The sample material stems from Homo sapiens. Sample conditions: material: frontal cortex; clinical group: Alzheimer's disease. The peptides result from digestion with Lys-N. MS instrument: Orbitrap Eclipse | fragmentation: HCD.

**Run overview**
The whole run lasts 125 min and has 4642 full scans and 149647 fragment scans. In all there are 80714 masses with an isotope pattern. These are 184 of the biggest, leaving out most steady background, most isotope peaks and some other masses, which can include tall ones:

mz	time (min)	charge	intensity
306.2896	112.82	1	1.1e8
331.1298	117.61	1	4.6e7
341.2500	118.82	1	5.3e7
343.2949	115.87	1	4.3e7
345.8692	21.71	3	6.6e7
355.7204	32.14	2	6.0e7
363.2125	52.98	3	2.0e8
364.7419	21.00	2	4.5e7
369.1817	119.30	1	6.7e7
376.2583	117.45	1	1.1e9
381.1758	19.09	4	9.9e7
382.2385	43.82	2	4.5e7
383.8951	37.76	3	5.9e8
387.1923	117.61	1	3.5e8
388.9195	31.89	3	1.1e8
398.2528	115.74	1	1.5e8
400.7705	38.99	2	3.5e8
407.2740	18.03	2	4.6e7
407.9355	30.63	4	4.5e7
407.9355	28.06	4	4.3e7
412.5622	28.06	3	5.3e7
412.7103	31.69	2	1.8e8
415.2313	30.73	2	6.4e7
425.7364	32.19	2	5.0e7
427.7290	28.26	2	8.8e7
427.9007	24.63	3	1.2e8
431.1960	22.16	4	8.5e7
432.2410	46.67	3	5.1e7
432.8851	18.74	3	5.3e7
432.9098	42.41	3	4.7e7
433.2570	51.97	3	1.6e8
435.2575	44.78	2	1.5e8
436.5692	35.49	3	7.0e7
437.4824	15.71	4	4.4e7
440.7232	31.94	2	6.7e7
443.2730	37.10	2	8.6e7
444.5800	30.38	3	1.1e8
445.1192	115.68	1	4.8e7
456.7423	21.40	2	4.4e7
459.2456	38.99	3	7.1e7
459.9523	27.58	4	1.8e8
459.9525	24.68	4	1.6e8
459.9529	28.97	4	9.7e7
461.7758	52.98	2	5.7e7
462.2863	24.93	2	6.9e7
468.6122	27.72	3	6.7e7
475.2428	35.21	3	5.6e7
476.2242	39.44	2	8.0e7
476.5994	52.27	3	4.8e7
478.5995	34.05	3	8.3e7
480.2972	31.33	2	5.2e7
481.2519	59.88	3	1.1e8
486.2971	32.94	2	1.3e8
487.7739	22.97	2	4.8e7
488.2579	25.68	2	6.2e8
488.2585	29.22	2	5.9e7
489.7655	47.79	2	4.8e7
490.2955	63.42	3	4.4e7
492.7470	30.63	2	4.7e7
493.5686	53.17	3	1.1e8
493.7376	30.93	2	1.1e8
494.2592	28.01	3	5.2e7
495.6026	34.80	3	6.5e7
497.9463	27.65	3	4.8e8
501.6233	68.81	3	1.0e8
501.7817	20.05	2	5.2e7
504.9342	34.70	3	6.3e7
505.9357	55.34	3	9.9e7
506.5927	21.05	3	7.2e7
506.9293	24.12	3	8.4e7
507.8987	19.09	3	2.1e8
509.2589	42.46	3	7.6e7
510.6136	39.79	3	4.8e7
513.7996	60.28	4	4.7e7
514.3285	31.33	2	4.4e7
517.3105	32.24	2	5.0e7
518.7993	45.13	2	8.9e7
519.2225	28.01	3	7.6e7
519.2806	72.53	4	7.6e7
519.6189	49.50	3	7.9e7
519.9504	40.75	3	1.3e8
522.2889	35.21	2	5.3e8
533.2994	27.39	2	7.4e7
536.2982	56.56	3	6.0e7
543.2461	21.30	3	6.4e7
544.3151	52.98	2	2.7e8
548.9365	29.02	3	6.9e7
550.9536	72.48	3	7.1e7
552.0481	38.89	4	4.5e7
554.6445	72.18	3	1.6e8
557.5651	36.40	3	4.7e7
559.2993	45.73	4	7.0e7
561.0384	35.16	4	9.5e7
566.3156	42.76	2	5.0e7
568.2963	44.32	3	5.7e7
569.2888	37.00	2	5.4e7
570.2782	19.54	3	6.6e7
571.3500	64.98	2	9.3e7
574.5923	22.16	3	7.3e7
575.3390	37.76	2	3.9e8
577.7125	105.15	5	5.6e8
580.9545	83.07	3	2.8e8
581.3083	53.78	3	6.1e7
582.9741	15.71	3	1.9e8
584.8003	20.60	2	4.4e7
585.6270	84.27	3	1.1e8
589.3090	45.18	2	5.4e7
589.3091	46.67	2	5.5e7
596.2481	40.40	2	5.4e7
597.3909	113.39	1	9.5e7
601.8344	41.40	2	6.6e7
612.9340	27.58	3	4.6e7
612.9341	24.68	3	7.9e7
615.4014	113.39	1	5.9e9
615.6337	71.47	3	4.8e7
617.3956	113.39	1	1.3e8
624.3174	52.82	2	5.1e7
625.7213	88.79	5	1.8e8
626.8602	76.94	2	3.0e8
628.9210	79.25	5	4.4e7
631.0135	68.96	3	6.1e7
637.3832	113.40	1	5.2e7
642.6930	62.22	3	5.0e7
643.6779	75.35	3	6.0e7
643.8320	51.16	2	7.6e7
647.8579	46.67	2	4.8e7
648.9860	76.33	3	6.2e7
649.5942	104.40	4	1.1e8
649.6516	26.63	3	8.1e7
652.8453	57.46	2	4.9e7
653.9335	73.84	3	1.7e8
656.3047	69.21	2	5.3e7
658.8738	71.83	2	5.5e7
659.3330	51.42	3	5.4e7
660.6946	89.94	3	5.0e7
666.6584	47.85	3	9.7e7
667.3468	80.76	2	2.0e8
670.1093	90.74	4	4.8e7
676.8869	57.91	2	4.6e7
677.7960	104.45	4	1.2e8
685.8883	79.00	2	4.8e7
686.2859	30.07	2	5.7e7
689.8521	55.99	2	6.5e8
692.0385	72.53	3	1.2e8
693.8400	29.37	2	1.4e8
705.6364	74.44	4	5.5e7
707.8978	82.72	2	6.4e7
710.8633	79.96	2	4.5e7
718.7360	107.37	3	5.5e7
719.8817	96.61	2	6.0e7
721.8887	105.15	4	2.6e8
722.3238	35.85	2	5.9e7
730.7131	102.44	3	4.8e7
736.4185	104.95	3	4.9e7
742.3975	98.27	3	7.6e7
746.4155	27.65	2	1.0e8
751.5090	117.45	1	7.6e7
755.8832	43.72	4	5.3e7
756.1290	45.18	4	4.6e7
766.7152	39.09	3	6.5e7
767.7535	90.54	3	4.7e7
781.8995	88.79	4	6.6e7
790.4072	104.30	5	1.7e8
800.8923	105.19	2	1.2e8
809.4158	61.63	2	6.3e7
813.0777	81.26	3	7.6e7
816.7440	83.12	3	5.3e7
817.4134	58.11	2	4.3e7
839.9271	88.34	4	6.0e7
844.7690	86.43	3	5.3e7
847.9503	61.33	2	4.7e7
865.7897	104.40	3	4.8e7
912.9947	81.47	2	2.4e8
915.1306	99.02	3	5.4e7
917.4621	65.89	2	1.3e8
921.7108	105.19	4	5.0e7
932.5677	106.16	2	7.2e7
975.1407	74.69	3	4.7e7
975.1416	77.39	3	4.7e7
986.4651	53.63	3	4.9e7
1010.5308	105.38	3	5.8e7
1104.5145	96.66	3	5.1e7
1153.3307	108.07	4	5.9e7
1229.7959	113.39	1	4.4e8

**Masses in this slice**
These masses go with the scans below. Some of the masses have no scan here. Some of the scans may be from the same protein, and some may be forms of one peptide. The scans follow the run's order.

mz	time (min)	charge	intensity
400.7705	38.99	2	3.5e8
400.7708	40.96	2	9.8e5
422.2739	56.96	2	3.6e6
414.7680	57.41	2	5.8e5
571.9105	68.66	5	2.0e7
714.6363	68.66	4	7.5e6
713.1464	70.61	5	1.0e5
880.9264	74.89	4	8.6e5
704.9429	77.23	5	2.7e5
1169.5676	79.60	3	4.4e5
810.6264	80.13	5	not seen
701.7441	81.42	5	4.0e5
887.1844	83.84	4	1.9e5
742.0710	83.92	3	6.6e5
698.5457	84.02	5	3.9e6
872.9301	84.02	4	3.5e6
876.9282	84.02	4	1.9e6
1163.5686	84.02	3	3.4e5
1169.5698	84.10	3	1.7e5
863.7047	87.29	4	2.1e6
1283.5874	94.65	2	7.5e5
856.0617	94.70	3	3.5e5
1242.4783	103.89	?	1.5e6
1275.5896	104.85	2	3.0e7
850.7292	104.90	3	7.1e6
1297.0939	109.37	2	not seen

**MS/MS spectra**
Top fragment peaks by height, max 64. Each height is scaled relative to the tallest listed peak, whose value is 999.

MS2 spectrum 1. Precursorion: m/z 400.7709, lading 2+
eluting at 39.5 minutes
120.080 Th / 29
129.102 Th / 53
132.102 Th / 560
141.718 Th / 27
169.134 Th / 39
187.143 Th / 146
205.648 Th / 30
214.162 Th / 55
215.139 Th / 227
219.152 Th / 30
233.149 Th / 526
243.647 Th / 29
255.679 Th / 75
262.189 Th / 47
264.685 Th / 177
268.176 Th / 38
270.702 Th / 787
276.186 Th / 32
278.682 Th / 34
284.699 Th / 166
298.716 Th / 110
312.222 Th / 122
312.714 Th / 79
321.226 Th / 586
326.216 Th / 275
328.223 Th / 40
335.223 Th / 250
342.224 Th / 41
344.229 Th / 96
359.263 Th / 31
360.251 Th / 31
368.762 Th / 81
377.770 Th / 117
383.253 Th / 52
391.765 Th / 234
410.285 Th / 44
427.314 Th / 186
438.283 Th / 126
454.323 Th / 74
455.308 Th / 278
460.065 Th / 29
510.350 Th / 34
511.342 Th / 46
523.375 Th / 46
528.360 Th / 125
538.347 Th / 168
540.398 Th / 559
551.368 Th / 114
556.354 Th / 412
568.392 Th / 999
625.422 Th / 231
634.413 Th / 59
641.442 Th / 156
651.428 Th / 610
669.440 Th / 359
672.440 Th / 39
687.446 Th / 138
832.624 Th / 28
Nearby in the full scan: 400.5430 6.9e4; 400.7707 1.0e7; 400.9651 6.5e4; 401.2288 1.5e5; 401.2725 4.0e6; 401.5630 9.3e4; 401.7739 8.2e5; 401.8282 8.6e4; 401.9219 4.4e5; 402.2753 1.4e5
Peak labels: 132.102: y1 | 233.149: y2 | 672.440: y6 | 342.224: b3 | 455.308: b4 | 568.392: b5 | 284.699: b5++ | 669.440: b6 | 335.223: b6++ | 215.139: y2-H2O | 328.223: y3-H2O | 268.176: b2-NH3 | 438.283: b4-NH3 | 219.152: b4-H2O++ | 551.368: b5-NH3 | 276.186: b5-NH3++ | 651.428: b6-H2O | 326.216: b6-H2O++ | 427.314: a4 | 540.398: a5 | 641.442: a6 | 391.765: p-H2O++
Ranking: {"KRGILTL": "strong, 85%"}
From: Actin, cytoplasmic 2 (ACTG1, P63261) (or a close relative)

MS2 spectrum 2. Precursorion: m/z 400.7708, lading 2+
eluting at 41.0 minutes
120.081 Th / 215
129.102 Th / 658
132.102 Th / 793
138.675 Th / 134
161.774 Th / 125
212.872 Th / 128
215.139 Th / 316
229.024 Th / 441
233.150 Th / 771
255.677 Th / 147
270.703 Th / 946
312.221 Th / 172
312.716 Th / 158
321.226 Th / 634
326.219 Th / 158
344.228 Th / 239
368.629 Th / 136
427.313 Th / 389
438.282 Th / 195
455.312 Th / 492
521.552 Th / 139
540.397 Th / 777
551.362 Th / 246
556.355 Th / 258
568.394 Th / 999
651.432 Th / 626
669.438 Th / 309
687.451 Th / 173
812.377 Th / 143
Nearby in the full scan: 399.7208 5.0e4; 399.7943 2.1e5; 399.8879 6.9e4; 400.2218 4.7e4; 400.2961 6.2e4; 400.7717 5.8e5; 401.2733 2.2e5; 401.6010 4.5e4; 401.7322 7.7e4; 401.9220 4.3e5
The same precursor as scan 1. Shared peaks include that scan's b4, b5, b6, y1 and y2.
Peak labels: 132.102: y1 | 233.150: y2 | 455.312: b4 | 568.394: b5 | 669.438: b6 | 215.139: y2-H2O | 438.282: b4-NH3 | 551.362: b5-NH3 | 651.432: b6-H2O | 326.219: b6-H2O++ | 427.313: a4 | 540.397: a5
Ranking: {"KRGILTL": "weak, 50%", "KRVALTI": "very weak, 10%"}
From: Actin, cytoplasmic 2 (ACTG1, P63261) (or a close relative), if the peptide is right

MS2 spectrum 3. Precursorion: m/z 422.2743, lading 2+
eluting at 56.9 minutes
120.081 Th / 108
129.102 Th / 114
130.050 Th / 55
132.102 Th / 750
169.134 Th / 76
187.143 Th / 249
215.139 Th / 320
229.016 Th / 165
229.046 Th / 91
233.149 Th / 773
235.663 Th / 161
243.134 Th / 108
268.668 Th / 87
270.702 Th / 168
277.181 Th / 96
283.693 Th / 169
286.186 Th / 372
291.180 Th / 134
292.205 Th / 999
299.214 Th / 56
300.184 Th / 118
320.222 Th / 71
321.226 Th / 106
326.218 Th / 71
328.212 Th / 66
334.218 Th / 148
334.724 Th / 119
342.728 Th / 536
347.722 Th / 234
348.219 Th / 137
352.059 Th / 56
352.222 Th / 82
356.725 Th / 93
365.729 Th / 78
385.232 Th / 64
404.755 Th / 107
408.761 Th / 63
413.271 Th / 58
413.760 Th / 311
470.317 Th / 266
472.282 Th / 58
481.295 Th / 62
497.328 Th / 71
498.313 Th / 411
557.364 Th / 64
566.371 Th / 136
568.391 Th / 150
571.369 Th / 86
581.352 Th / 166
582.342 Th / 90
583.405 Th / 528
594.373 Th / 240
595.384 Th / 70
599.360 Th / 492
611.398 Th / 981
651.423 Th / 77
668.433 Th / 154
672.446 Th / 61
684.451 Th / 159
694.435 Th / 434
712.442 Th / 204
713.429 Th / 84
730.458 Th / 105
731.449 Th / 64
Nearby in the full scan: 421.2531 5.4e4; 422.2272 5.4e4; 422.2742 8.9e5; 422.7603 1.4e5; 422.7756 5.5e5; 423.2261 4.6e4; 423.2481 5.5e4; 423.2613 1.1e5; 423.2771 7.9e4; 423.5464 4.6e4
Peak labels: 132.102: y1 | 233.149: y2 | 672.446: y6 | 328.212: b2 | 385.232: b3 | 498.313: b4 | 611.398: b5 | 712.442: b6 | 356.725: b6++ | 215.139: y2-H2O | 481.295: b4-NH3 | 594.373: b5-NH3 | 694.435: b6-H2O | 347.722: b6-H2O++ | 348.219: b6-NH3++ | 470.317: a4 | 583.405: a5 | 684.451: a6 | 413.271: p-H2O++ | 413.760: p-NH3++
Ranking: {"[+43.0058]-KRGILTL": "weak, 50%", "K[+43.0058]RGILTL": "very weak, 35%"}
From: Actin, cytoplasmic 2 (ACTG1, P63261) (or a close relative)

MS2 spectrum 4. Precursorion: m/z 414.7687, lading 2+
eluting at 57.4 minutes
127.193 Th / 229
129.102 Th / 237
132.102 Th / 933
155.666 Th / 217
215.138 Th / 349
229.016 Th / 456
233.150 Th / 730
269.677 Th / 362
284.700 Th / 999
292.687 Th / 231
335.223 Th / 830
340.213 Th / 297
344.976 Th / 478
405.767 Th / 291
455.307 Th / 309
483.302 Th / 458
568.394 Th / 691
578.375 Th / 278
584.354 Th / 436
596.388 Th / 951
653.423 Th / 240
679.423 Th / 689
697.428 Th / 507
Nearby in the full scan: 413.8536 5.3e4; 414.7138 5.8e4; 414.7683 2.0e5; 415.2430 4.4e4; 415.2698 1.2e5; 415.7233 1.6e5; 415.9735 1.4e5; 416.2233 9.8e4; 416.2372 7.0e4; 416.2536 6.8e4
Peak labels: 132.102: y1 | 233.150: y2 | 483.302: b5 | 596.388: b6 | 697.428: b7 | 215.138: y2-H2O | 578.375: b6-H2O | 679.423: b7-H2O | 340.213: b7-H2O++ | 455.307: a5 | 568.394: a6 | 405.767: p-H2O++
Ranking: {"GGRVLITL": "weak, 60%", "RLVNITI": "very weak, 10%"}

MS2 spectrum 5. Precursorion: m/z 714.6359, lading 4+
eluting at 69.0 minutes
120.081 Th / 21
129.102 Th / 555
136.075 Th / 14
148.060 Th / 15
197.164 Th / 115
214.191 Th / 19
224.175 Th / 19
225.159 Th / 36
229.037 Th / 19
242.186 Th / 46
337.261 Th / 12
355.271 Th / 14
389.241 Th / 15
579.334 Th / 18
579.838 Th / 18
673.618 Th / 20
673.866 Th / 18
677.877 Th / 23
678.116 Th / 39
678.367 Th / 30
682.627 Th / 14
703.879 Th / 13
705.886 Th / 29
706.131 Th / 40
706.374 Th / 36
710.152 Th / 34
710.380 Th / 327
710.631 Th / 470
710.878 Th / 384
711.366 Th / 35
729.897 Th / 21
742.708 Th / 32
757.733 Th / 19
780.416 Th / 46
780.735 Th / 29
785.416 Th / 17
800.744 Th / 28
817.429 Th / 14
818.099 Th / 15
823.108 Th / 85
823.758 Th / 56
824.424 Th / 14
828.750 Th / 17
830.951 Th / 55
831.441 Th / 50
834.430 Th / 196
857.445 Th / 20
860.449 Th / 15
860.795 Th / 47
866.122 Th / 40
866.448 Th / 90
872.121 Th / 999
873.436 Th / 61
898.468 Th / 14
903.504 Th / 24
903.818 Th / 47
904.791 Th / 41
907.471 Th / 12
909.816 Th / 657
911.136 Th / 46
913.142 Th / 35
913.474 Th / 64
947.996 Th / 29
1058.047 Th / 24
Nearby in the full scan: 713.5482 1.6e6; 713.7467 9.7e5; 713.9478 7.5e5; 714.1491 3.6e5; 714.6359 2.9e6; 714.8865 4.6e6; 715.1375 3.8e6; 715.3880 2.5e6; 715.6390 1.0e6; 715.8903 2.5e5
Peak labels: 148.060: y1 | 389.241: y3 | 579.334: y9++ | 729.897: y12++ | 780.416: y13++ | 830.951: y14++ | 947.996: y16++ | 1058.047: y18++ | 757.733: y19+++ | 800.744: y20+++ | 834.430: y21+++ | 872.121: y22+++ | 909.816: y23+++ | 242.186: b2 | 355.271: b3 | 785.416: b14++ | 823.108: b21+++ | 860.795: b22+++ | 903.504: b23+++ | 224.175: b2-H2O | 225.159: b2-NH3 | 337.261: b3-H2O | 214.191: a2 | 710.380: p-NH3++++ | 120.081: Imm-F | 136.075: Imm-Y | 579.838: y9++ isotope | 710.631: p-NH3++++ isotope | 710.878: p-NH3++++ 2nd isotope
Ranking: {"KILTERGYSFTTTAEREIVRDIKE": "very strong, 99%"}
From: Actin, cytoplasmic 2 (ACTG1, P63261) (or a close relative)

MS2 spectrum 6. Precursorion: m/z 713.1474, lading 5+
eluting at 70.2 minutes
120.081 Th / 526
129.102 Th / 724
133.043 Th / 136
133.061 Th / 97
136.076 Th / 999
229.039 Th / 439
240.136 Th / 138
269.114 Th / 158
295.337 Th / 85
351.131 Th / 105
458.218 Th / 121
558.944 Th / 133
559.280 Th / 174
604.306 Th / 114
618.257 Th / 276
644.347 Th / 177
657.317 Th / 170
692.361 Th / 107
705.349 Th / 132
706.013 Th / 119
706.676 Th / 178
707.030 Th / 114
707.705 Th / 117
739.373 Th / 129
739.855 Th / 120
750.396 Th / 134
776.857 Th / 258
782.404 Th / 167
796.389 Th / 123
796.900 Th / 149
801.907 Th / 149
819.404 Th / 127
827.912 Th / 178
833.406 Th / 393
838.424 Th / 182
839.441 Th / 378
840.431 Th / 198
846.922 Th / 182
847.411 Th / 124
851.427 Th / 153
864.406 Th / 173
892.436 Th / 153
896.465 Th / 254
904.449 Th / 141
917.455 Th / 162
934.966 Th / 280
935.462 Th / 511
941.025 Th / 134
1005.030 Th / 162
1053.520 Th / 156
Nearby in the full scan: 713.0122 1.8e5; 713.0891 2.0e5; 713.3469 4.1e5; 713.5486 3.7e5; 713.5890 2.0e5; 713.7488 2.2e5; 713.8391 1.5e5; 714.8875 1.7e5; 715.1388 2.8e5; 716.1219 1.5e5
Peak labels: 847.411: y7 | 935.462: y17++ | 892.436: y24+++ | 618.257: b5 | 739.373: b12++ | 796.389: b13++ | 846.922: b14++ | 896.465: b15++ | 1053.520: b19++ | 776.857: y14-H2O++ | 838.424: b14-NH3++ | 133.043: Imm-C(cam) | 136.076: Imm-Y
Ranking: {"KC[+57.0215]DVDIRKDLYANTVLSGGTTM[+15.9949]YPGIAD[+57.0215]RMQ": "very weak, 20%", "KC[+57.0215]DVDIRKDLYANTVLSGGTTM[+15.9949]YPGIADRM[+57.0215]Q": "very weak, 15%"}
From: Actin, cytoplasmic 2 (ACTG1, P63261) (or a close relative), if the peptide is right

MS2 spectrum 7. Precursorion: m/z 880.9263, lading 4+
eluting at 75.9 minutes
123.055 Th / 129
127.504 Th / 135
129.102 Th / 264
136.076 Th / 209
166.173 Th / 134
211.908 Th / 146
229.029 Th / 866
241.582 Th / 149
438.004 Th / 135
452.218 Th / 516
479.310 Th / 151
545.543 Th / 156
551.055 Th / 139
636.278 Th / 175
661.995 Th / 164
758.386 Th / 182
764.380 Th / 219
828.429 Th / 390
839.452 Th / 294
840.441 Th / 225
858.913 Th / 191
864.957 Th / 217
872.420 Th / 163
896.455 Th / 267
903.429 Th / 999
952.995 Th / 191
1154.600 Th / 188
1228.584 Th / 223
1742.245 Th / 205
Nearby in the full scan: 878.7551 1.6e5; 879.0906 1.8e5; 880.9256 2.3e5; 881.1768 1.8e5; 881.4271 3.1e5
Peak labels: 636.278: y5 | 903.429: y8 | 452.218: y8++ | 896.455: b15++ | 952.995: b16++ | 1154.600: b21++ | 136.076: Imm-Y
Ranking: {"KC[+57.0215]DVDIRKDLYANTVLSGGTTM[+15.9949]YPGIADRM[+15.9949]Q": "weak, 60%"}
From: Actin, cytoplasmic 2 (ACTG1, P63261) (or a close relative), if the peptide is right

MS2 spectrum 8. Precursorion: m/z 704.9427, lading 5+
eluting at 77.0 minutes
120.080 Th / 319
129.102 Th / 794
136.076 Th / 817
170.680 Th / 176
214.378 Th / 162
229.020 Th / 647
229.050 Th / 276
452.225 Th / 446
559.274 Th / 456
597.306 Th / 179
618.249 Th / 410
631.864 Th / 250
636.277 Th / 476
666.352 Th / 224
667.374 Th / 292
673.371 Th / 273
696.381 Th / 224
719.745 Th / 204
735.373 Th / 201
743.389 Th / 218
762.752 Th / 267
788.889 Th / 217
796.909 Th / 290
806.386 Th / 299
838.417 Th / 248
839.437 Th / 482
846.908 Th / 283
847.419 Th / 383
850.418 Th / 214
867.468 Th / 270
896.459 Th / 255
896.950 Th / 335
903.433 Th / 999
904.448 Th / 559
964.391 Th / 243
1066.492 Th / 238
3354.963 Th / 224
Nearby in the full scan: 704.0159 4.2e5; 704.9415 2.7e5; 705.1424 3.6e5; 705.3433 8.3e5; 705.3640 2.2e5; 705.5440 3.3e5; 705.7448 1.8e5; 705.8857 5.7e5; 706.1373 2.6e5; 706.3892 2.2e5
Peak labels: 636.277: y5 | 806.386: y7 | 903.433: y8 | 452.225: y8++ | 1066.492: y9 | 618.249: b5 | 846.908: b14++ | 896.459: b15++ | 839.437: y8-CH4SO | 838.417: b14-NH3++ | 136.076: Imm-Y
Ranking: {"KC[+57.0215]DVDIRKDLYANTVLSGGTTM[+15.9949]YPGIADRM[+15.9949]Q": "weak, 60%"}
From: Actin, cytoplasmic 2 (ACTG1, P63261) (or a close relative), if the peptide is right

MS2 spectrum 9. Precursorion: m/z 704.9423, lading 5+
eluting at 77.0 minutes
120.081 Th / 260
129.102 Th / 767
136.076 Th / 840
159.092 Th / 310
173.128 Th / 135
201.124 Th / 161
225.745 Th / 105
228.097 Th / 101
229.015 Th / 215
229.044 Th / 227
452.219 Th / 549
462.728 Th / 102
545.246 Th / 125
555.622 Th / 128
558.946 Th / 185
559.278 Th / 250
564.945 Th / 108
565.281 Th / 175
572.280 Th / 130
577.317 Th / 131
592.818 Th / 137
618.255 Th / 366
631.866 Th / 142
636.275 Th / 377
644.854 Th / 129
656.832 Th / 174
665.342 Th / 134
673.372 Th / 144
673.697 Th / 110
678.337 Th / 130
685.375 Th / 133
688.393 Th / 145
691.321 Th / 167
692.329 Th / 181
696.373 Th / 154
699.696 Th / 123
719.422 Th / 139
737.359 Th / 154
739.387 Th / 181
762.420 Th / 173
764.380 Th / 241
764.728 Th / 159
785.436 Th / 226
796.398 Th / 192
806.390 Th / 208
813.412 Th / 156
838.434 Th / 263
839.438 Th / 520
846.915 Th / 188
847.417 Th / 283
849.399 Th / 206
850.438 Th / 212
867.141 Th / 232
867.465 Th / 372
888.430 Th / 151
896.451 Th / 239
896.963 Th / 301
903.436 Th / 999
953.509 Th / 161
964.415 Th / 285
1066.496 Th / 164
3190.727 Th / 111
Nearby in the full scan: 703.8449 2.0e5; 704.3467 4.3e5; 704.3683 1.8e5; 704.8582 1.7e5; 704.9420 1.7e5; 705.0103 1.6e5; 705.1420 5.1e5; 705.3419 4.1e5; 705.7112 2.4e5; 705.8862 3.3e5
Peak labels: 636.275: y5 | 806.390: y7 | 903.436: y8 | 452.219: y8++ | 1066.496: y9 | 618.255: b5 | 739.387: b12++ | 796.398: b13++ | 846.915: b14++ | 564.945: b14+++ | 896.451: b15++ | 572.280: y5-CH4SO | 839.438: y8-CH4SO | 136.076: Imm-Y | 565.281: b14+++ isotope | 847.417: b14++ isotope
Ranking: {"KC[+57.0215]DVDIRKDLYANTVLSGGTTM[+15.9949]YPGIADRM[+15.9949]Q": "strong, 90%"}
From: Actin, cytoplasmic 2 (ACTG1, P63261) (or a close relative)

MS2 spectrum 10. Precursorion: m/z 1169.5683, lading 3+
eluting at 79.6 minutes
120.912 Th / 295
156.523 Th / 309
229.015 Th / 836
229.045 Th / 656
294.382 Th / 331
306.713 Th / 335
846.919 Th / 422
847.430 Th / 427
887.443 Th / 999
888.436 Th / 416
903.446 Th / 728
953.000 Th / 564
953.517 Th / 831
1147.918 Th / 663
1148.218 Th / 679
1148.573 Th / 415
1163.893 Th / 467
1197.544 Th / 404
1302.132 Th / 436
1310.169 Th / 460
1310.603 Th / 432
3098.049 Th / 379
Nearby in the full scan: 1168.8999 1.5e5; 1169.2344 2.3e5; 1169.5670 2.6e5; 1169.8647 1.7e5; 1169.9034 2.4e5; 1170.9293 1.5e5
Peak labels: 903.446: y8 | 1197.544: y10 | 887.443: b7 | 846.919: b14++ | 953.000: b16++
Ranking: {"KC[+57.0215]DVDIRKDLYANTVLSGGTTMYPGIADRM[+15.9949]Q as its M+2 isotope": "weak, 40%", "KC[+57.0215]DVDIRKDLYANTVLSGGTTM[+15.9949]YPGIADRMQ as its M+2 isotope": "very weak, 15%"}
From: Actin, cytoplasmic 2 (ACTG1, P63261) (or a close relative), if the peptide is right

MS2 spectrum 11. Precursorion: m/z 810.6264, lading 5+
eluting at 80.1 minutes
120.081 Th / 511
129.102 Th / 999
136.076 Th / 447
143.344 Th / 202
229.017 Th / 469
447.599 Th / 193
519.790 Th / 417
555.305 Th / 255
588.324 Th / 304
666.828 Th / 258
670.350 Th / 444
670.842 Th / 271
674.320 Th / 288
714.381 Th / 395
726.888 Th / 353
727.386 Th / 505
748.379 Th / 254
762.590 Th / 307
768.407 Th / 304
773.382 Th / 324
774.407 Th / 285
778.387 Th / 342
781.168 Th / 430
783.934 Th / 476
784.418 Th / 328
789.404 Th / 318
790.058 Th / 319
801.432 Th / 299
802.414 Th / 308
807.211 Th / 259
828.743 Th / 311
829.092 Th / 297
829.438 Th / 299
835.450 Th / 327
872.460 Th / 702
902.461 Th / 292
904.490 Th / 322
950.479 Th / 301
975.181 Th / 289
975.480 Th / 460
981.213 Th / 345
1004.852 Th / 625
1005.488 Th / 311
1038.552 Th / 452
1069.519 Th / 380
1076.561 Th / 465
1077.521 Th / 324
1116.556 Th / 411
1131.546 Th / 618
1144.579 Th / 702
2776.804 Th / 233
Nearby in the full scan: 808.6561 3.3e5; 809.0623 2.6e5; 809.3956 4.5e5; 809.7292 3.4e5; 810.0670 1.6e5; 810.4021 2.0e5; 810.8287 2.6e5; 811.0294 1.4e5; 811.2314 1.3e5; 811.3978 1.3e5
Peak labels: 714.381: y6 | 1038.552: y9 | 519.790: y9++ | 555.305: y10++ | 670.350: y12++ | 726.888: y13++ | 1116.556: y29+++ | 950.479: b7 | 1144.579: b18++ | 828.743: b20+++ | 807.211: p-NH3^5 | 120.081: Imm-F | 136.076: Imm-Y | 727.386: y13++ isotope
Ranking: {"KIWHHTFYNELRVAPEEHPVLLTEAPLNPKANRE": "weak, 60%"}
From: Actin, cytoplasmic 2 (ACTG1, P63261) (or a close relative), if the peptide is right

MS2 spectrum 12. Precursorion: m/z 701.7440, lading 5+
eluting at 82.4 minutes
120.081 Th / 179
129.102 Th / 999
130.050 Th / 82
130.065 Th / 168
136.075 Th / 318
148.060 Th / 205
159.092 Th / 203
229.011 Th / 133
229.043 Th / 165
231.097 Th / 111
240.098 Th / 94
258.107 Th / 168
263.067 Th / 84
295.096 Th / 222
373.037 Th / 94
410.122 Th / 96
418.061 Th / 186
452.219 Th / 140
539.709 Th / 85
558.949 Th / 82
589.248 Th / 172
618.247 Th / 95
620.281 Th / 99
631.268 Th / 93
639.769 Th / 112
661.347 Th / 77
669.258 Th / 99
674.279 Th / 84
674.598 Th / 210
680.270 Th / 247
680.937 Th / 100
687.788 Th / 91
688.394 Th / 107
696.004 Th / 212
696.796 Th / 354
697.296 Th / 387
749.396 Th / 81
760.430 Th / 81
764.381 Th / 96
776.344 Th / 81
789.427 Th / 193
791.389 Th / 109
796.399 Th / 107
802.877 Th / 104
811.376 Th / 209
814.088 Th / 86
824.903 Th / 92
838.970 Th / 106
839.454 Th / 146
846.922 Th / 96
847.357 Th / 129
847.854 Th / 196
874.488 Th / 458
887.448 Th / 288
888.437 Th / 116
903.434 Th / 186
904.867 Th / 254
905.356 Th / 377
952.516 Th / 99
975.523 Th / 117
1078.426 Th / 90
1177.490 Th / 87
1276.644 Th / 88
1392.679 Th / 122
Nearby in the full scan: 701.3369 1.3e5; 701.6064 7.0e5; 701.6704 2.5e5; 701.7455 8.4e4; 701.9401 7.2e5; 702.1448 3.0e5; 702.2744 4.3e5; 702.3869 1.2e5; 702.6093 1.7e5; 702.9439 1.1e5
Peak labels: 620.281: y5 | 618.247: b5 | 887.448: b7 | 796.399: b13++ | 846.922: b14++ | 130.050: y1-NH3 | 136.075: Imm-Y
Ranking: {"KC[+57.0215]DVDIRKDLYANTVLSGGTTM[+15.9949]YPGIADRMQ": "very weak, 30%", "KC[+57.0215]DVDIRKDLYANTVLSGGTTMYPGIADRM[+15.9949]Q": "very weak, 20%"}
From: Actin, cytoplasmic 2 (ACTG1, P63261) (or a close relative), if the peptide is right

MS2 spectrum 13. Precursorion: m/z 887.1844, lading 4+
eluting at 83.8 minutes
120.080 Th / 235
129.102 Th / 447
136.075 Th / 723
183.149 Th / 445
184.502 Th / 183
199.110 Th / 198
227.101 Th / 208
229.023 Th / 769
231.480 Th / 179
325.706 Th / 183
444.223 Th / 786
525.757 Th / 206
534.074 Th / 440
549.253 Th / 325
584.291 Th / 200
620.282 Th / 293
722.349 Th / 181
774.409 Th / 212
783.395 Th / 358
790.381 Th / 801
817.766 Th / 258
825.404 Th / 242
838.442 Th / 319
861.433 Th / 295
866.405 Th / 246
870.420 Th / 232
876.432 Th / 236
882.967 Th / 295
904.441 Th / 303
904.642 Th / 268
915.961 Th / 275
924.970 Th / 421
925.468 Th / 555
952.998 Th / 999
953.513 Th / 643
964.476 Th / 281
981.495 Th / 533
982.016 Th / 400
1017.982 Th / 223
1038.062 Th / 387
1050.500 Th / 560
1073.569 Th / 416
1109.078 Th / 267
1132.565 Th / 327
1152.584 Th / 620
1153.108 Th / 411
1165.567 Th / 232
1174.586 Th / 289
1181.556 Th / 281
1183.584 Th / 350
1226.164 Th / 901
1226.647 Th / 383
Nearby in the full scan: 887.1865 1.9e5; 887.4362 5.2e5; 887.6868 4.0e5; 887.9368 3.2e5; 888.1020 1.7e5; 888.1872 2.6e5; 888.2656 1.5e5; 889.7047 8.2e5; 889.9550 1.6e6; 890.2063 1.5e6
Peak labels: 549.253: y4 | 620.282: y5 | 790.381: y7 | 444.223: y8++ | 1050.500: y9 | 525.757: y9++ | 1181.556: y10 | 924.970: b15++ | 981.495: b16++ | 1132.565: b20++ | 870.420: y8-NH3 | 915.961: b15-H2O++ | 1174.586: b21-NH3++ | 136.075: Imm-Y | 925.468: b15++ isotope
Ranking: {"KC[+57.0215]DVD[+57.0215]IRKDLYANTVLSGGTTMYPGIADRMQ": "very weak, 10%", "KC[+57.0215]DVDIRKD[+57.0215]LYANTVLSGGTTMYPGIADRMQ": "very weak, 10%", "KC[+57.0215]DVDIRK[+57.0215]DLYANTVLSGGTTMYPGIADRMQ": "very weak, 10%", "KC[+57.0215]D[+57.0215]VDIRKDLYANTVLSGGTTMYPGIADRMQ": "very weak, 10%"}
From: Actin, cytoplasmic 2 (ACTG1, P63261) (or a close relative), if the peptide is right

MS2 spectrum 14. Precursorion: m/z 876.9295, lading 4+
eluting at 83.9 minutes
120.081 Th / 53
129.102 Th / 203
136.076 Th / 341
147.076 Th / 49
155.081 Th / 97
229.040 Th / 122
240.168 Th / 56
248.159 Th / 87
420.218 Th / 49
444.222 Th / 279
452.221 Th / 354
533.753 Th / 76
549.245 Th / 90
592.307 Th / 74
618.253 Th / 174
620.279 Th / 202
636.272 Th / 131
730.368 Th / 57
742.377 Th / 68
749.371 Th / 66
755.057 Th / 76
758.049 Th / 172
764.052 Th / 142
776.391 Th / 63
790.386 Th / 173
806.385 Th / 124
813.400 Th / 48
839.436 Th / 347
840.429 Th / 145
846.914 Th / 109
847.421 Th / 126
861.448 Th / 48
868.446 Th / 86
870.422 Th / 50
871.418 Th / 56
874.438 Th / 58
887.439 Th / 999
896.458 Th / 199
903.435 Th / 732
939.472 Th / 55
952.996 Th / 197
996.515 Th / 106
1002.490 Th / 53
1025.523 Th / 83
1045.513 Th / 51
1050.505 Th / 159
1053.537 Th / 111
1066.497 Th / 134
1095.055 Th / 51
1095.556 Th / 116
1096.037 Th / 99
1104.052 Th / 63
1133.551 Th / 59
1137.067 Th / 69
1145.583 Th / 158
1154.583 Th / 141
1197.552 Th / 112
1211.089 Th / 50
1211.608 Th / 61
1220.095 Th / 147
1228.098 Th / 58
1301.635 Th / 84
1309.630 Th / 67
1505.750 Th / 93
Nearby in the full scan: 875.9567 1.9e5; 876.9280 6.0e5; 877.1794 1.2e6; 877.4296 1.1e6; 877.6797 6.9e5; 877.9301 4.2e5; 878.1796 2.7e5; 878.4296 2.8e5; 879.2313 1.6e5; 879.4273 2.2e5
Against scan 9, this peptide measures about 15.99 Da lighter. The peaks in common include scan 9's b5, b14++, b15++, y5, y7, y8, y8++ and y9.
Peak labels: 147.076: y1 | 636.272: y5 | 806.385: y7 | 903.435: y8 | 452.221: y8++ | 1066.497: y9 | 533.753: y9++ | 1197.552: y10 | 1309.630: y24++ | 618.253: b5 | 887.439: b7 | 444.222: b7++ | 846.914: b14++ | 896.458: b15++ | 952.996: b16++ | 996.515: b17++ | 1053.537: b19++ | 1104.052: b20++ | 1154.583: b21++ | 1220.095: b22++ | 1301.635: b23++ | 839.436: y8-CH4SO | 420.218: y8-CH4SO++ | 870.422: b7-NH3 | 730.368: b12-H2O++ | 1095.055: b20-H2O++ | 1095.556: b20-NH3++ | 1145.583: b21-H2O++ | 1211.089: b22-H2O++ | 155.081: PG internal | 136.076: Imm-Y | 847.421: b14++ isotope | 871.418: b7-NH3 isotope
Ranking: {"KC[+57.0215]DVDIRKDLYANTVLSGGTTMYPGIADRM[+15.9949]Q": "moderate, 80%", "KC[+57.0215]DVDIRKDLYANTVLSGGTTM[+15.9949]YPGIADRMQ": "very weak, 15%", "KC[+57.0215]DVDIRKDLYANTVLSGGTTMYP[+15.9949]GIADRMQ": "very weak, 5%"}
From: Actin, cytoplasmic 2 (ACTG1, P63261) (or a close relative)

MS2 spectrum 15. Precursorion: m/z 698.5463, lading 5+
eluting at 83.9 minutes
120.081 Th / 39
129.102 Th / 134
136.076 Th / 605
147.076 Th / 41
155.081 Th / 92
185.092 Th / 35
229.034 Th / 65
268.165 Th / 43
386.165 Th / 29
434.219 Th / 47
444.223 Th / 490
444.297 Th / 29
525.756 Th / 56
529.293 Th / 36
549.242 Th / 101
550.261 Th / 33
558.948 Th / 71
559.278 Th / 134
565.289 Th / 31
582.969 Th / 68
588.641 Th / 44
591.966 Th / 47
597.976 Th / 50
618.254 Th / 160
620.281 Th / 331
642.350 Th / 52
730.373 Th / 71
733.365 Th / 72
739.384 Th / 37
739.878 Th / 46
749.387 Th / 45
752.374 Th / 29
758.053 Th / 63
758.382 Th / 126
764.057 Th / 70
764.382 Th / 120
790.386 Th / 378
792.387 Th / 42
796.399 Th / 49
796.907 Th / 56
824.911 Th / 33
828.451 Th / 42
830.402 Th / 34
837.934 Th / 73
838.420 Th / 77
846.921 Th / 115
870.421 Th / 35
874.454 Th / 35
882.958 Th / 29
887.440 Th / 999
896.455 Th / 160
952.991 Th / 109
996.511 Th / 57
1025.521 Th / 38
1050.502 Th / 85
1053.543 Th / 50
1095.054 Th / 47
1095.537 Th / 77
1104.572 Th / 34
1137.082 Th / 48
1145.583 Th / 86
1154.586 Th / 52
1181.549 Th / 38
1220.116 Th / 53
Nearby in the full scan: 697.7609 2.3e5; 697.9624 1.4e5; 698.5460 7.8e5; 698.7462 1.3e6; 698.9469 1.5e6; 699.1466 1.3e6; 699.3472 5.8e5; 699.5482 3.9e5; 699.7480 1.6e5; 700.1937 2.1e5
Relative to scan 9, the neutral mass is about 31.98 Da lighter. The peaks in common include scan 9's b5, b12++, b13++, b14++ and b15++.
Peak labels: 147.076: y1 | 434.219: y3 | 549.242: y4 | 620.281: y5 | 733.365: y6 | 790.386: y7 | 1050.502: y9 | 525.756: y9++ | 1181.549: y10 | 618.254: b5 | 887.440: b7 | 444.223: b7++ | 739.384: b12++ | 796.399: b13++ | 846.921: b14++ | 896.455: b15++ | 597.976: b15+++ | 952.991: b16++ | 996.511: b17++ | 1053.543: b19++ | 1154.586: b21++ | 1220.116: b22++ | 870.421: b7-NH3 | 730.373: b12-H2O++ | 838.420: b14-NH3++ | 1095.054: b20-H2O++ | 1095.537: b20-NH3++ | 1145.583: b21-H2O++ | 155.081: PG internal | 268.165: PGI internal | 136.076: Imm-Y | 796.907: b13++ isotope
Ranking: {"KC[+57.0215]DVDIRKDLYANTVLSGGTTMYPGIADRMQ": "very strong, 99%"}
From: Actin, cytoplasmic 2 (ACTG1, P63261) (or a close relative)

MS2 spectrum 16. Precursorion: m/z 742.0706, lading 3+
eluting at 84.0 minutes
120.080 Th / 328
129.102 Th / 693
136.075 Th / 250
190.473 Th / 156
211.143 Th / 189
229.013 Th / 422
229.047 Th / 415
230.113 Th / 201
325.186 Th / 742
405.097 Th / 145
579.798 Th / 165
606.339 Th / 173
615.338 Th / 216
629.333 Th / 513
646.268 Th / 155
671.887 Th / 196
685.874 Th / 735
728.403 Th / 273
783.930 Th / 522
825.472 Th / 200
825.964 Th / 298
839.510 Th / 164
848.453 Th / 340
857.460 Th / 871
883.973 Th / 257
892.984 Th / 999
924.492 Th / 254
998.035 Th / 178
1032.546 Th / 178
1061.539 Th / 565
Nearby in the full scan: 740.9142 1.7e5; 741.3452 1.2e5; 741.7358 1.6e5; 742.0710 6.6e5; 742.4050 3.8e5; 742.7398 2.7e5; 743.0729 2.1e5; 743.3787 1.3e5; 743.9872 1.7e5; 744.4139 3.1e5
Peak labels: 230.113: y2 | 1061.539: b9 | 579.798: b10++ | 629.333: b11++ | 685.874: b12++ | 857.460: b15++ | 892.984: b16++ | 998.035: b18++ | 325.186: b6-NH3++ | 783.930: b14-H2O++ | 848.453: b15-H2O++ | 883.973: b16-H2O++ | 211.143: PL internal
Ranking: {"ELRVAPEEHPVLLTEAPLNP": "strong, 90%"}
From: Actin, cytoplasmic 2 (ACTG1, P63261) (or a close relative)

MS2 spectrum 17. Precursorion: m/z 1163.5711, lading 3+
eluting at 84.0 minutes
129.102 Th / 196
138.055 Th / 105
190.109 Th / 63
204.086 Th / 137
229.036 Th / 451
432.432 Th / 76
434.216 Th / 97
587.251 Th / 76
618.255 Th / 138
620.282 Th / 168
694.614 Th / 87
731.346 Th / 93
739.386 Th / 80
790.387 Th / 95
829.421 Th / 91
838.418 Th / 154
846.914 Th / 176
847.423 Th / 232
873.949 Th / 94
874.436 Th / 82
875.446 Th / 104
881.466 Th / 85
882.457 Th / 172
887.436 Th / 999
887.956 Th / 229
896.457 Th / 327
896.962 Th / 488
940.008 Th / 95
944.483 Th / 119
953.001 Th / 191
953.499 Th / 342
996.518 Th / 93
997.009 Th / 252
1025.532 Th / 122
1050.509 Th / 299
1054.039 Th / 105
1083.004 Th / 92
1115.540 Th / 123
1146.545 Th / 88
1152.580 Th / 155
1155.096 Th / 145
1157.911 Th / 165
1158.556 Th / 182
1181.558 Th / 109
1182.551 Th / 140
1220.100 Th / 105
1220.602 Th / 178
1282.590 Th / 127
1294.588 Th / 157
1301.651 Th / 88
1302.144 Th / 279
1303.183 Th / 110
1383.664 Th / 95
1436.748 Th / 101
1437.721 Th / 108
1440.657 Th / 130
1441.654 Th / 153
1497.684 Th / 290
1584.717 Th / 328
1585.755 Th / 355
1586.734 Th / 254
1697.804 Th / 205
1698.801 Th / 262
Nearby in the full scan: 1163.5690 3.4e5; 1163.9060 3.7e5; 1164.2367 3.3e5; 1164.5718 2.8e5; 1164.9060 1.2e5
The same neutral mass as scan 15, at another charge and at about the same time. The peaks in common include scan 15's b16++, b17++, b22++, y3, y5, y7, y9 and y10.
Peak labels: 434.216: y3 | 620.282: y5 | 790.387: y7 | 1050.509: y9 | 1181.558: y10 | 1282.590: y11 | 1383.664: y12 | 1440.657: y13 | 1497.684: y14 | 1584.717: y15 | 1697.804: y16 | 618.255: b5 | 731.346: b6 | 887.436: b7 | 739.386: b12++ | 846.914: b14++ | 896.457: b15++ | 953.001: b16++ | 996.518: b17++ | 1220.100: b22++ | 1301.651: b23++ | 838.418: b14-NH3++ | 887.956: b15-NH3++ | 944.483: b16-NH3++ | 1157.911: p-NH3+++ | 847.423: b14++ isotope | 896.962: b15++ isotope | 953.499: b16++ isotope | 1182.551: y10 isotope | 1220.602: b22++ isotope | 1441.654: y13 isotope | 1698.801: y16 isotope
Ranking: {"KC[+57.0215]DVDIRKDLYANTVLSGGTTMYPGIADRMQ": "very strong, 99%"}
From: Actin, cytoplasmic 2 (ACTG1, P63261) (or a close relative)

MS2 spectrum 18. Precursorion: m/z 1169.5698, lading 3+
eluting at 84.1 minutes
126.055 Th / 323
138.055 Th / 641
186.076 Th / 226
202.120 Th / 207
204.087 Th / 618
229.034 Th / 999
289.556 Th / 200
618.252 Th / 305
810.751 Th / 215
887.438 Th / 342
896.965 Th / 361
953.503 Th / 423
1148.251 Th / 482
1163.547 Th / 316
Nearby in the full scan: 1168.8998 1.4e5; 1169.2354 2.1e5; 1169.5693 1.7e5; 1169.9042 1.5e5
Peak labels: 618.252: b5 | 887.438: b7
Ranking: {"KC[+57.0215]DVDIRKDLYANTVLSGGTTM[+15.9949]YPGIADRMQ as its M+2 isotope": "weak, 55%"}
From: Actin, cytoplasmic 2 (ACTG1, P63261) (or a close relative), if the peptide is right

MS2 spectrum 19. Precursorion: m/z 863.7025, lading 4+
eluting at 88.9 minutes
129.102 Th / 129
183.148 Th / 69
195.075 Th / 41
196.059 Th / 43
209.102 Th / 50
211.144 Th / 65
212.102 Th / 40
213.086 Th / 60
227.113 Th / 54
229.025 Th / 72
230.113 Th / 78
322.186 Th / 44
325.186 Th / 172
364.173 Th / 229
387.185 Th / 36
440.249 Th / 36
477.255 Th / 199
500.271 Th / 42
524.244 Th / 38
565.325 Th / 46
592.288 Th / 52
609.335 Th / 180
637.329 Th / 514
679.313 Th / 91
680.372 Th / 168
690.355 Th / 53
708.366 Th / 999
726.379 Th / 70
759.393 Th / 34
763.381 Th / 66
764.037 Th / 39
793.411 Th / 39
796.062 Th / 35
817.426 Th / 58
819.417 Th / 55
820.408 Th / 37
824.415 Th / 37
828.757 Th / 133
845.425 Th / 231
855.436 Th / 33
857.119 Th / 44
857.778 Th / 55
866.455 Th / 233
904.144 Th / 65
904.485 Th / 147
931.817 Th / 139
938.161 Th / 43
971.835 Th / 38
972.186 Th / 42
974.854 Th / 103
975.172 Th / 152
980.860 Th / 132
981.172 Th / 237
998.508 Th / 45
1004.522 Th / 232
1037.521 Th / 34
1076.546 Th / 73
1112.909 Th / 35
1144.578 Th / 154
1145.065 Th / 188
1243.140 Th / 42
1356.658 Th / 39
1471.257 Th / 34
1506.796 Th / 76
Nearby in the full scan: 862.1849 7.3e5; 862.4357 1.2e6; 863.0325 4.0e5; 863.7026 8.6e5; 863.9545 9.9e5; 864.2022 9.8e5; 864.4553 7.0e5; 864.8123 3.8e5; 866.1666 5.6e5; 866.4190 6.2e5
Relative to scan 16, the neutral mass is about 1227.59 Da heavier. The peaks in common include scan 16's y2. Moved by the same mass, divided by the ion's charge: scan 16's b11++ to 1243.140 (b20++ here), b15++ to 1471.257 (b24++ here), b16++ to 1506.796 (b25++ here).
Peak labels: 230.113: y2 | 440.249: y4 | 565.325: b4 | 679.313: b10++ | 1076.546: b17++ | 1145.065: b18++ | 796.062: b19+++ | 1243.140: b20++ | 904.485: b22+++ | 938.161: b23+++ | 1471.257: b24++ | 981.172: b24+++ | 1506.796: b25++ | 1112.909: b28+++ | 212.102: y2-H2O | 213.086: y2-NH3 | 325.186: y3-H2O | 819.417: y15-H2O++ | 855.436: y16-NH3++
Ranking: {"KIWHHTFYN[+0.9840]ELRVAPEEHPVLLTEAPLNP": "moderate, 65%", "KIWHHTFYNELRVAPEEHPVLLTEAPLNP as its M+1 isotope": "very weak, 5%"}
From: Actin, cytoplasmic 2 (ACTG1, P63261) (or a close relative), if the peptide is right

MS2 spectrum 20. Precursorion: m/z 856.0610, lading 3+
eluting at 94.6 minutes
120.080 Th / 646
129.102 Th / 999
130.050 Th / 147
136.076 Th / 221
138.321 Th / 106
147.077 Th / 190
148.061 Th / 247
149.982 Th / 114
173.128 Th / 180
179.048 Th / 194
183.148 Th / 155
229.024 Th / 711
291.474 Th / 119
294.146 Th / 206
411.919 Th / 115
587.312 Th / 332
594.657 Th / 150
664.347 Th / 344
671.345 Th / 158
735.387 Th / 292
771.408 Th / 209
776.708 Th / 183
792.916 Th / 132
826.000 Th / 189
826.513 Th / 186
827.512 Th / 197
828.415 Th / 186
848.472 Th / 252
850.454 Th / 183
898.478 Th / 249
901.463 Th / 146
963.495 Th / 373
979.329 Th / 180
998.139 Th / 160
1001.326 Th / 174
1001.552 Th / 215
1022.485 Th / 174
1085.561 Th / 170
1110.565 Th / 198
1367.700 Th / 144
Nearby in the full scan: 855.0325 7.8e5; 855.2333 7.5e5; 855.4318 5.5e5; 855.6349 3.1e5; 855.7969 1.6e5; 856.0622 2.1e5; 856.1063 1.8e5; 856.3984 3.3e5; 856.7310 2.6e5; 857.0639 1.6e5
Peak labels: 148.061: y1 | 664.347: b5 | 735.387: b6 | 848.472: b7 | 963.495: b8 | 1110.565: b9 | 130.050: y1-H2O | 120.080: Imm-F | 136.076: Imm-Y
Ranking: {"KLC[+57.0215]YVALDFEQEM[+15.9949]ATAASSSSLE": "strong, 90%"}
From: Actin, cytoplasmic 2 (ACTG1, P63261) (or a close relative)

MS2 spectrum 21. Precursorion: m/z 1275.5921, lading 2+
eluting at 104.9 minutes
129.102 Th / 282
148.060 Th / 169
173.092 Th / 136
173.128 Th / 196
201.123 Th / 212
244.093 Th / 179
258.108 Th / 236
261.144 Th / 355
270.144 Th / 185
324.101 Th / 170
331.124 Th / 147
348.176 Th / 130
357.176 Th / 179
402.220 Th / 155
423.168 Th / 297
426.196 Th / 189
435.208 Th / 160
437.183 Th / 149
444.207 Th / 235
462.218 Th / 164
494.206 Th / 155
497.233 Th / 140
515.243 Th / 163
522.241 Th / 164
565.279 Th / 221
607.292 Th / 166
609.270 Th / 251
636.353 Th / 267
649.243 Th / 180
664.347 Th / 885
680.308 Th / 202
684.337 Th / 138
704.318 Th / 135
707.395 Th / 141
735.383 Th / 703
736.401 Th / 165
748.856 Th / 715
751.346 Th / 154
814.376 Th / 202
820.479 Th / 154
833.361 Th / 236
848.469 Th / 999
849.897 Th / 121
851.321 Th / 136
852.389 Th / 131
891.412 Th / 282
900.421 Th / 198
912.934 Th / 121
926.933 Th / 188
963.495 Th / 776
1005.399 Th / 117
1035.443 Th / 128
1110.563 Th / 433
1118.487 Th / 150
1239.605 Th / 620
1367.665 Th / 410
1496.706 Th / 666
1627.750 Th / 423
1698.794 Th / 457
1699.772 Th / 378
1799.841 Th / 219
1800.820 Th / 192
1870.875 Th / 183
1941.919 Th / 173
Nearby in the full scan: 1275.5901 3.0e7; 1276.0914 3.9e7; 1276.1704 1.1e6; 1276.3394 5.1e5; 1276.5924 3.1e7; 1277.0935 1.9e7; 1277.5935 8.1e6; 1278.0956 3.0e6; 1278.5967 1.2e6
Compared with scan 20, this peptide measures about 15.99 Da lighter. Recurring here: scan 20's b5, b6, b7, b8, b9 and y1.
Peak labels: 148.060: y1 | 261.144: y2 | 348.176: y3 | 435.208: y4 | 522.241: y5 | 609.270: y6 | 680.308: y7 | 751.346: y8 | 852.389: y9 | 402.220: b3 | 565.279: b4 | 664.347: b5 | 735.383: b6 | 848.469: b7 | 963.495: b8 | 1110.563: b9 | 1239.605: b10 | 1367.665: b11 | 684.337: b11++ | 1496.706: b12 | 748.856: b12++ | 1627.750: b13 | 814.376: b13++ | 1698.794: b14 | 849.897: b14++ | 1799.841: b15 | 900.421: b15++ | 1870.875: b16 | 1941.919: b17 | 891.412: b15-H2O++ | 926.933: b16-H2O++ | 636.353: a5 | 707.395: a6 | 820.479: a7 | 173.092: AT internal | 173.128: SL-CO internal | 201.123: SL internal | 258.108: EQ internal | 324.101: C[+57.0215]Y internal | 423.168: C[+57.0215]YV internal | 437.183: LC[+57.0215]Y internal | 494.206: C[+57.0215]YVA internal
Ranking: {"KLC[+57.0215]YVALDFEQEMATAASSSSLE": "very strong, 99%"}
From: Actin, cytoplasmic 2 (ACTG1, P63261) (or a close relative)

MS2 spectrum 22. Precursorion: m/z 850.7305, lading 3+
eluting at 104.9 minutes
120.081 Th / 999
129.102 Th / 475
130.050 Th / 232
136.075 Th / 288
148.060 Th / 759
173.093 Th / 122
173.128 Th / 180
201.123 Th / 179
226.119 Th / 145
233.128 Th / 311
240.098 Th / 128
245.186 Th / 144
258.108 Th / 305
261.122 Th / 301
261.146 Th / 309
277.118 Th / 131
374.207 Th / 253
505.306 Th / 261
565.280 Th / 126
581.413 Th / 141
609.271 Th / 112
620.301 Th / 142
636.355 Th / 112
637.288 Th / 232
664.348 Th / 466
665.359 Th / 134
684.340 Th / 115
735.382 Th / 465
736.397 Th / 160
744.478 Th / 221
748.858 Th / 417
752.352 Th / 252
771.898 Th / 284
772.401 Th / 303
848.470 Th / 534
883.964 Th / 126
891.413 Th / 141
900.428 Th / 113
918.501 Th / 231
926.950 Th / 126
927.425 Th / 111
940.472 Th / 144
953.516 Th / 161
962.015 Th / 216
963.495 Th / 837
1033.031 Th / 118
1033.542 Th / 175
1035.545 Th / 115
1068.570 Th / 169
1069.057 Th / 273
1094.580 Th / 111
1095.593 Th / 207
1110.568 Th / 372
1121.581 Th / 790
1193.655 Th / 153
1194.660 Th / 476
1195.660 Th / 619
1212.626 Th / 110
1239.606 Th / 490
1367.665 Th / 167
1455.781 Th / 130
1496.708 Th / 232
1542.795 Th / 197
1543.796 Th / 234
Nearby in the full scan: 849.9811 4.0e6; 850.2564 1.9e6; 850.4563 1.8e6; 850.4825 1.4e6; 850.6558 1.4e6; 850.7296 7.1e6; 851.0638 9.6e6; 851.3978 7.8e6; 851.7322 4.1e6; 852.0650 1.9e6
Same neutral mass as scan 21, at another charge and at about the same time. The peaks in common include scan 21's b11, b11++, b12, b12++, b15++, y1, y2 and y6.
Peak labels: 148.060: y1 | 261.146: y2 | 609.271: y6 | 565.280: b4 | 664.348: b5 | 735.382: b6 | 848.470: b7 | 963.495: b8 | 1110.568: b9 | 1239.606: b10 | 620.301: b10++ | 1367.665: b11 | 684.340: b11++ | 1496.708: b12 | 748.858: b12++ | 900.428: b15++ | 130.050: y1-H2O | 891.413: b15-H2O++ | 927.425: b16-NH3++ | 636.355: a5 | 173.093: AT internal | 173.128: SL-CO internal | 201.123: SL internal | 240.098: EQ-H2O internal | 258.108: EQ internal | 277.118: FE internal | 120.081: Imm-F | 136.075: Imm-Y
Ranking: {"KLC[+57.0215]YVALDFEQEMATAASSSSLE": "very strong, 99%"}
From: Actin, cytoplasmic 2 (ACTG1, P63261) (or a close relative)

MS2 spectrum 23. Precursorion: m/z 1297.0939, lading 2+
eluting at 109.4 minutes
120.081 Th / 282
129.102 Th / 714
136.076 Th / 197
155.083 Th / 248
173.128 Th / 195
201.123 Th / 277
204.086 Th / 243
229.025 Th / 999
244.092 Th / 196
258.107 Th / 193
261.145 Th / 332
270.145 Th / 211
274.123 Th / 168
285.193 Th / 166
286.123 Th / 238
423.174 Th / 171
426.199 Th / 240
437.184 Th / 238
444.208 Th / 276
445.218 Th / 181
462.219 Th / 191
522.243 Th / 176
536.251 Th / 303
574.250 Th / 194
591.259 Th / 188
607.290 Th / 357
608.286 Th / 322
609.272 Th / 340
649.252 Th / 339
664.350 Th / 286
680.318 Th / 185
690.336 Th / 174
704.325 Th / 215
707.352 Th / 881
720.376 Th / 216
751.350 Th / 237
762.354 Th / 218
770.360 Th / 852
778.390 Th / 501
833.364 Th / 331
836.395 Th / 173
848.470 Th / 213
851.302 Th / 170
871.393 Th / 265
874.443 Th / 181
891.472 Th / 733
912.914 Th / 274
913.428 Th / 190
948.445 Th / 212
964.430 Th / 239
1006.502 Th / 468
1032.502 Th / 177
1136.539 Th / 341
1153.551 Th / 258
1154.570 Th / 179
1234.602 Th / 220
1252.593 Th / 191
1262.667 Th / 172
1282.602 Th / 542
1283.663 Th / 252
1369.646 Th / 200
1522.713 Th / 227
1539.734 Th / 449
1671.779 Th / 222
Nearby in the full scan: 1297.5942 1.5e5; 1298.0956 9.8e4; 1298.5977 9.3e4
Relative to scan 22, this peptide measures about 43.00 Da heavier. The peaks in common include that scan's y2 and y6. Moved by the same mass: that scan's b4 to 608.286, b5 to 707.352, b6 to 778.390, b7 to 891.472, b8 to 1006.502.
Peak labels: 261.145: y2 | 522.243: y5 | 609.272: y6 | 680.318: y7 | 751.350: y8 | 285.193: b2 | 445.218: b3 | 608.286: b4 | 707.352: b5 | 778.390: b6 | 891.472: b7 | 1006.502: b8 | 1153.551: b9 | 1282.602: b10 | 1539.734: b12 | 770.360: b12++ | 871.393: b14++ | 591.259: b4-NH3 | 690.336: b5-NH3 | 874.443: b7-NH3 | 1136.539: b9-NH3 | 1522.713: b12-NH3 | 912.914: b15-H2O++ | 913.428: b15-NH3++ | 948.445: b16-H2O++ | 173.128: SL-CO internal | 201.123: SL internal | 258.107: EQ internal | 274.123: LC[+57.0215] internal | 437.184: LC[+57.0215]Y internal | 536.251: LC[+57.0215]YV internal | 120.081: Imm-F | 136.076: Imm-Y
Ranking: {"[+43.0058]-KLC[+57.0215]YVALDFEQEMATAASSSSLE": "moderate, 80%"}
From: Actin, cytoplasmic 2 (ACTG1, P63261) (or a close relative), if the peptide is right

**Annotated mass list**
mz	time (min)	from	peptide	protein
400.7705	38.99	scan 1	KRGILTL	ACTG1 (or a close relative)
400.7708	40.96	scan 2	KRGILTL (uncertain)	ACTG1 (or a close relative), if the peptide is right
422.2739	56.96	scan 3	[+43.0058]-KRGILTL (site uncertain)	ACTG1 (or a close relative)
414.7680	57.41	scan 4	GGRVLITL (uncertain)	-
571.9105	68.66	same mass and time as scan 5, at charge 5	KILTERGYSFTTTAEREIVRDIKE	ACTG1 (or a close relative)
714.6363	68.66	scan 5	KILTERGYSFTTTAEREIVRDIKE	ACTG1 (or a close relative)
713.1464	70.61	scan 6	KC[+57.0215]DVDIRKDLYANTVLSGGTTM[+15.9949]YPGIAD[+57.0215]RMQ (only a guess)	ACTG1 (or a close relative), if the peptide is right
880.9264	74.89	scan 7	KC[+57.0215]DVDIRKDLYANTVLSGGTTM[+15.9949]YPGIADRM[+15.9949]Q (uncertain)	ACTG1 (or a close relative), if the peptide is right
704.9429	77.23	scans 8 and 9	KC[+57.0215]DVDIRKDLYANTVLSGGTTM[+15.9949]YPGIADRM[+15.9949]Q	ACTG1 (or a close relative)
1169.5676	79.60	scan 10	KC[+57.0215]DVDIRKDLYANTVLSGGTTMYPGIADRM[+15.9949]Q as its M+2 isotope (only a guess)	ACTG1 (or a close relative), if the peptide is right
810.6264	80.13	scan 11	KIWHHTFYNELRVAPEEHPVLLTEAPLNPKANRE (uncertain)	ACTG1 (or a close relative), if the peptide is right
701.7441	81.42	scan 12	KC[+57.0215]DVDIRKDLYANTVLSGGTTM[+15.9949]YPGIADRMQ (only a guess)	ACTG1 (or a close relative), if the peptide is right
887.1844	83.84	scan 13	KC[+57.0215]DVD[+57.0215]IRKDLYANTVLSGGTTMYPGIADRMQ (only a guess)	ACTG1 (or a close relative), if the peptide is right
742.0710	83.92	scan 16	ELRVAPEEHPVLLTEAPLNP	ACTG1 (or a close relative)
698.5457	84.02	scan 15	KC[+57.0215]DVDIRKDLYANTVLSGGTTMYPGIADRMQ	ACTG1 (or a close relative)
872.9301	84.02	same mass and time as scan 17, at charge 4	KC[+57.0215]DVDIRKDLYANTVLSGGTTMYPGIADRMQ	ACTG1 (or a close relative)
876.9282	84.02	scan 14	KC[+57.0215]DVDIRKDLYANTVLSGGTTMYPGIADRM[+15.9949]Q (site uncertain)	ACTG1 (or a close relative)
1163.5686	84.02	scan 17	KC[+57.0215]DVDIRKDLYANTVLSGGTTMYPGIADRMQ	ACTG1 (or a close relative)
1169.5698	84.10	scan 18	KC[+57.0215]DVDIRKDLYANTVLSGGTTM[+15.9949]YPGIADRMQ as its M+2 isotope (uncertain)	ACTG1 (or a close relative), if the peptide is right
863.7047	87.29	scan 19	KIWHHTFYN[+0.9840]ELRVAPEEHPVLLTEAPLNP (uncertain)	ACTG1 (or a close relative), if the peptide is right
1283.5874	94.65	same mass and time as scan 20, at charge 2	KLC[+57.0215]YVALDFEQEM[+15.9949]ATAASSSSLE	ACTG1 (or a close relative)
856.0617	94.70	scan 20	KLC[+57.0215]YVALDFEQEM[+15.9949]ATAASSSSLE	ACTG1 (or a close relative)
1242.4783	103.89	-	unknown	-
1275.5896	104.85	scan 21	KLC[+57.0215]YVALDFEQEMATAASSSSLE	ACTG1 (or a close relative)
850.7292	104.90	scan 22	KLC[+57.0215]YVALDFEQEMATAASSSSLE	ACTG1 (or a close relative)
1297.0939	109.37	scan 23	[+43.0058]-KLC[+57.0215]YVALDFEQEMATAASSSSLE (uncertain)	ACTG1 (or a close relative), if the peptide is right

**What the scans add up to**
- Scans 1, 3, 5, 9, 14, 15, 16, 17, 20, 21 and 22: 5 peptides of Actin, cytoplasmic 2 (ACTG1, P63261). These scans cover residues 61-67, 93-112, 191-237 and 284-314 of its 375 residues. Each could also come from a close relative. Scans 2, 6, 7, 8, 10, 11, 12, 13, 18, 19 and 23 may belong here too.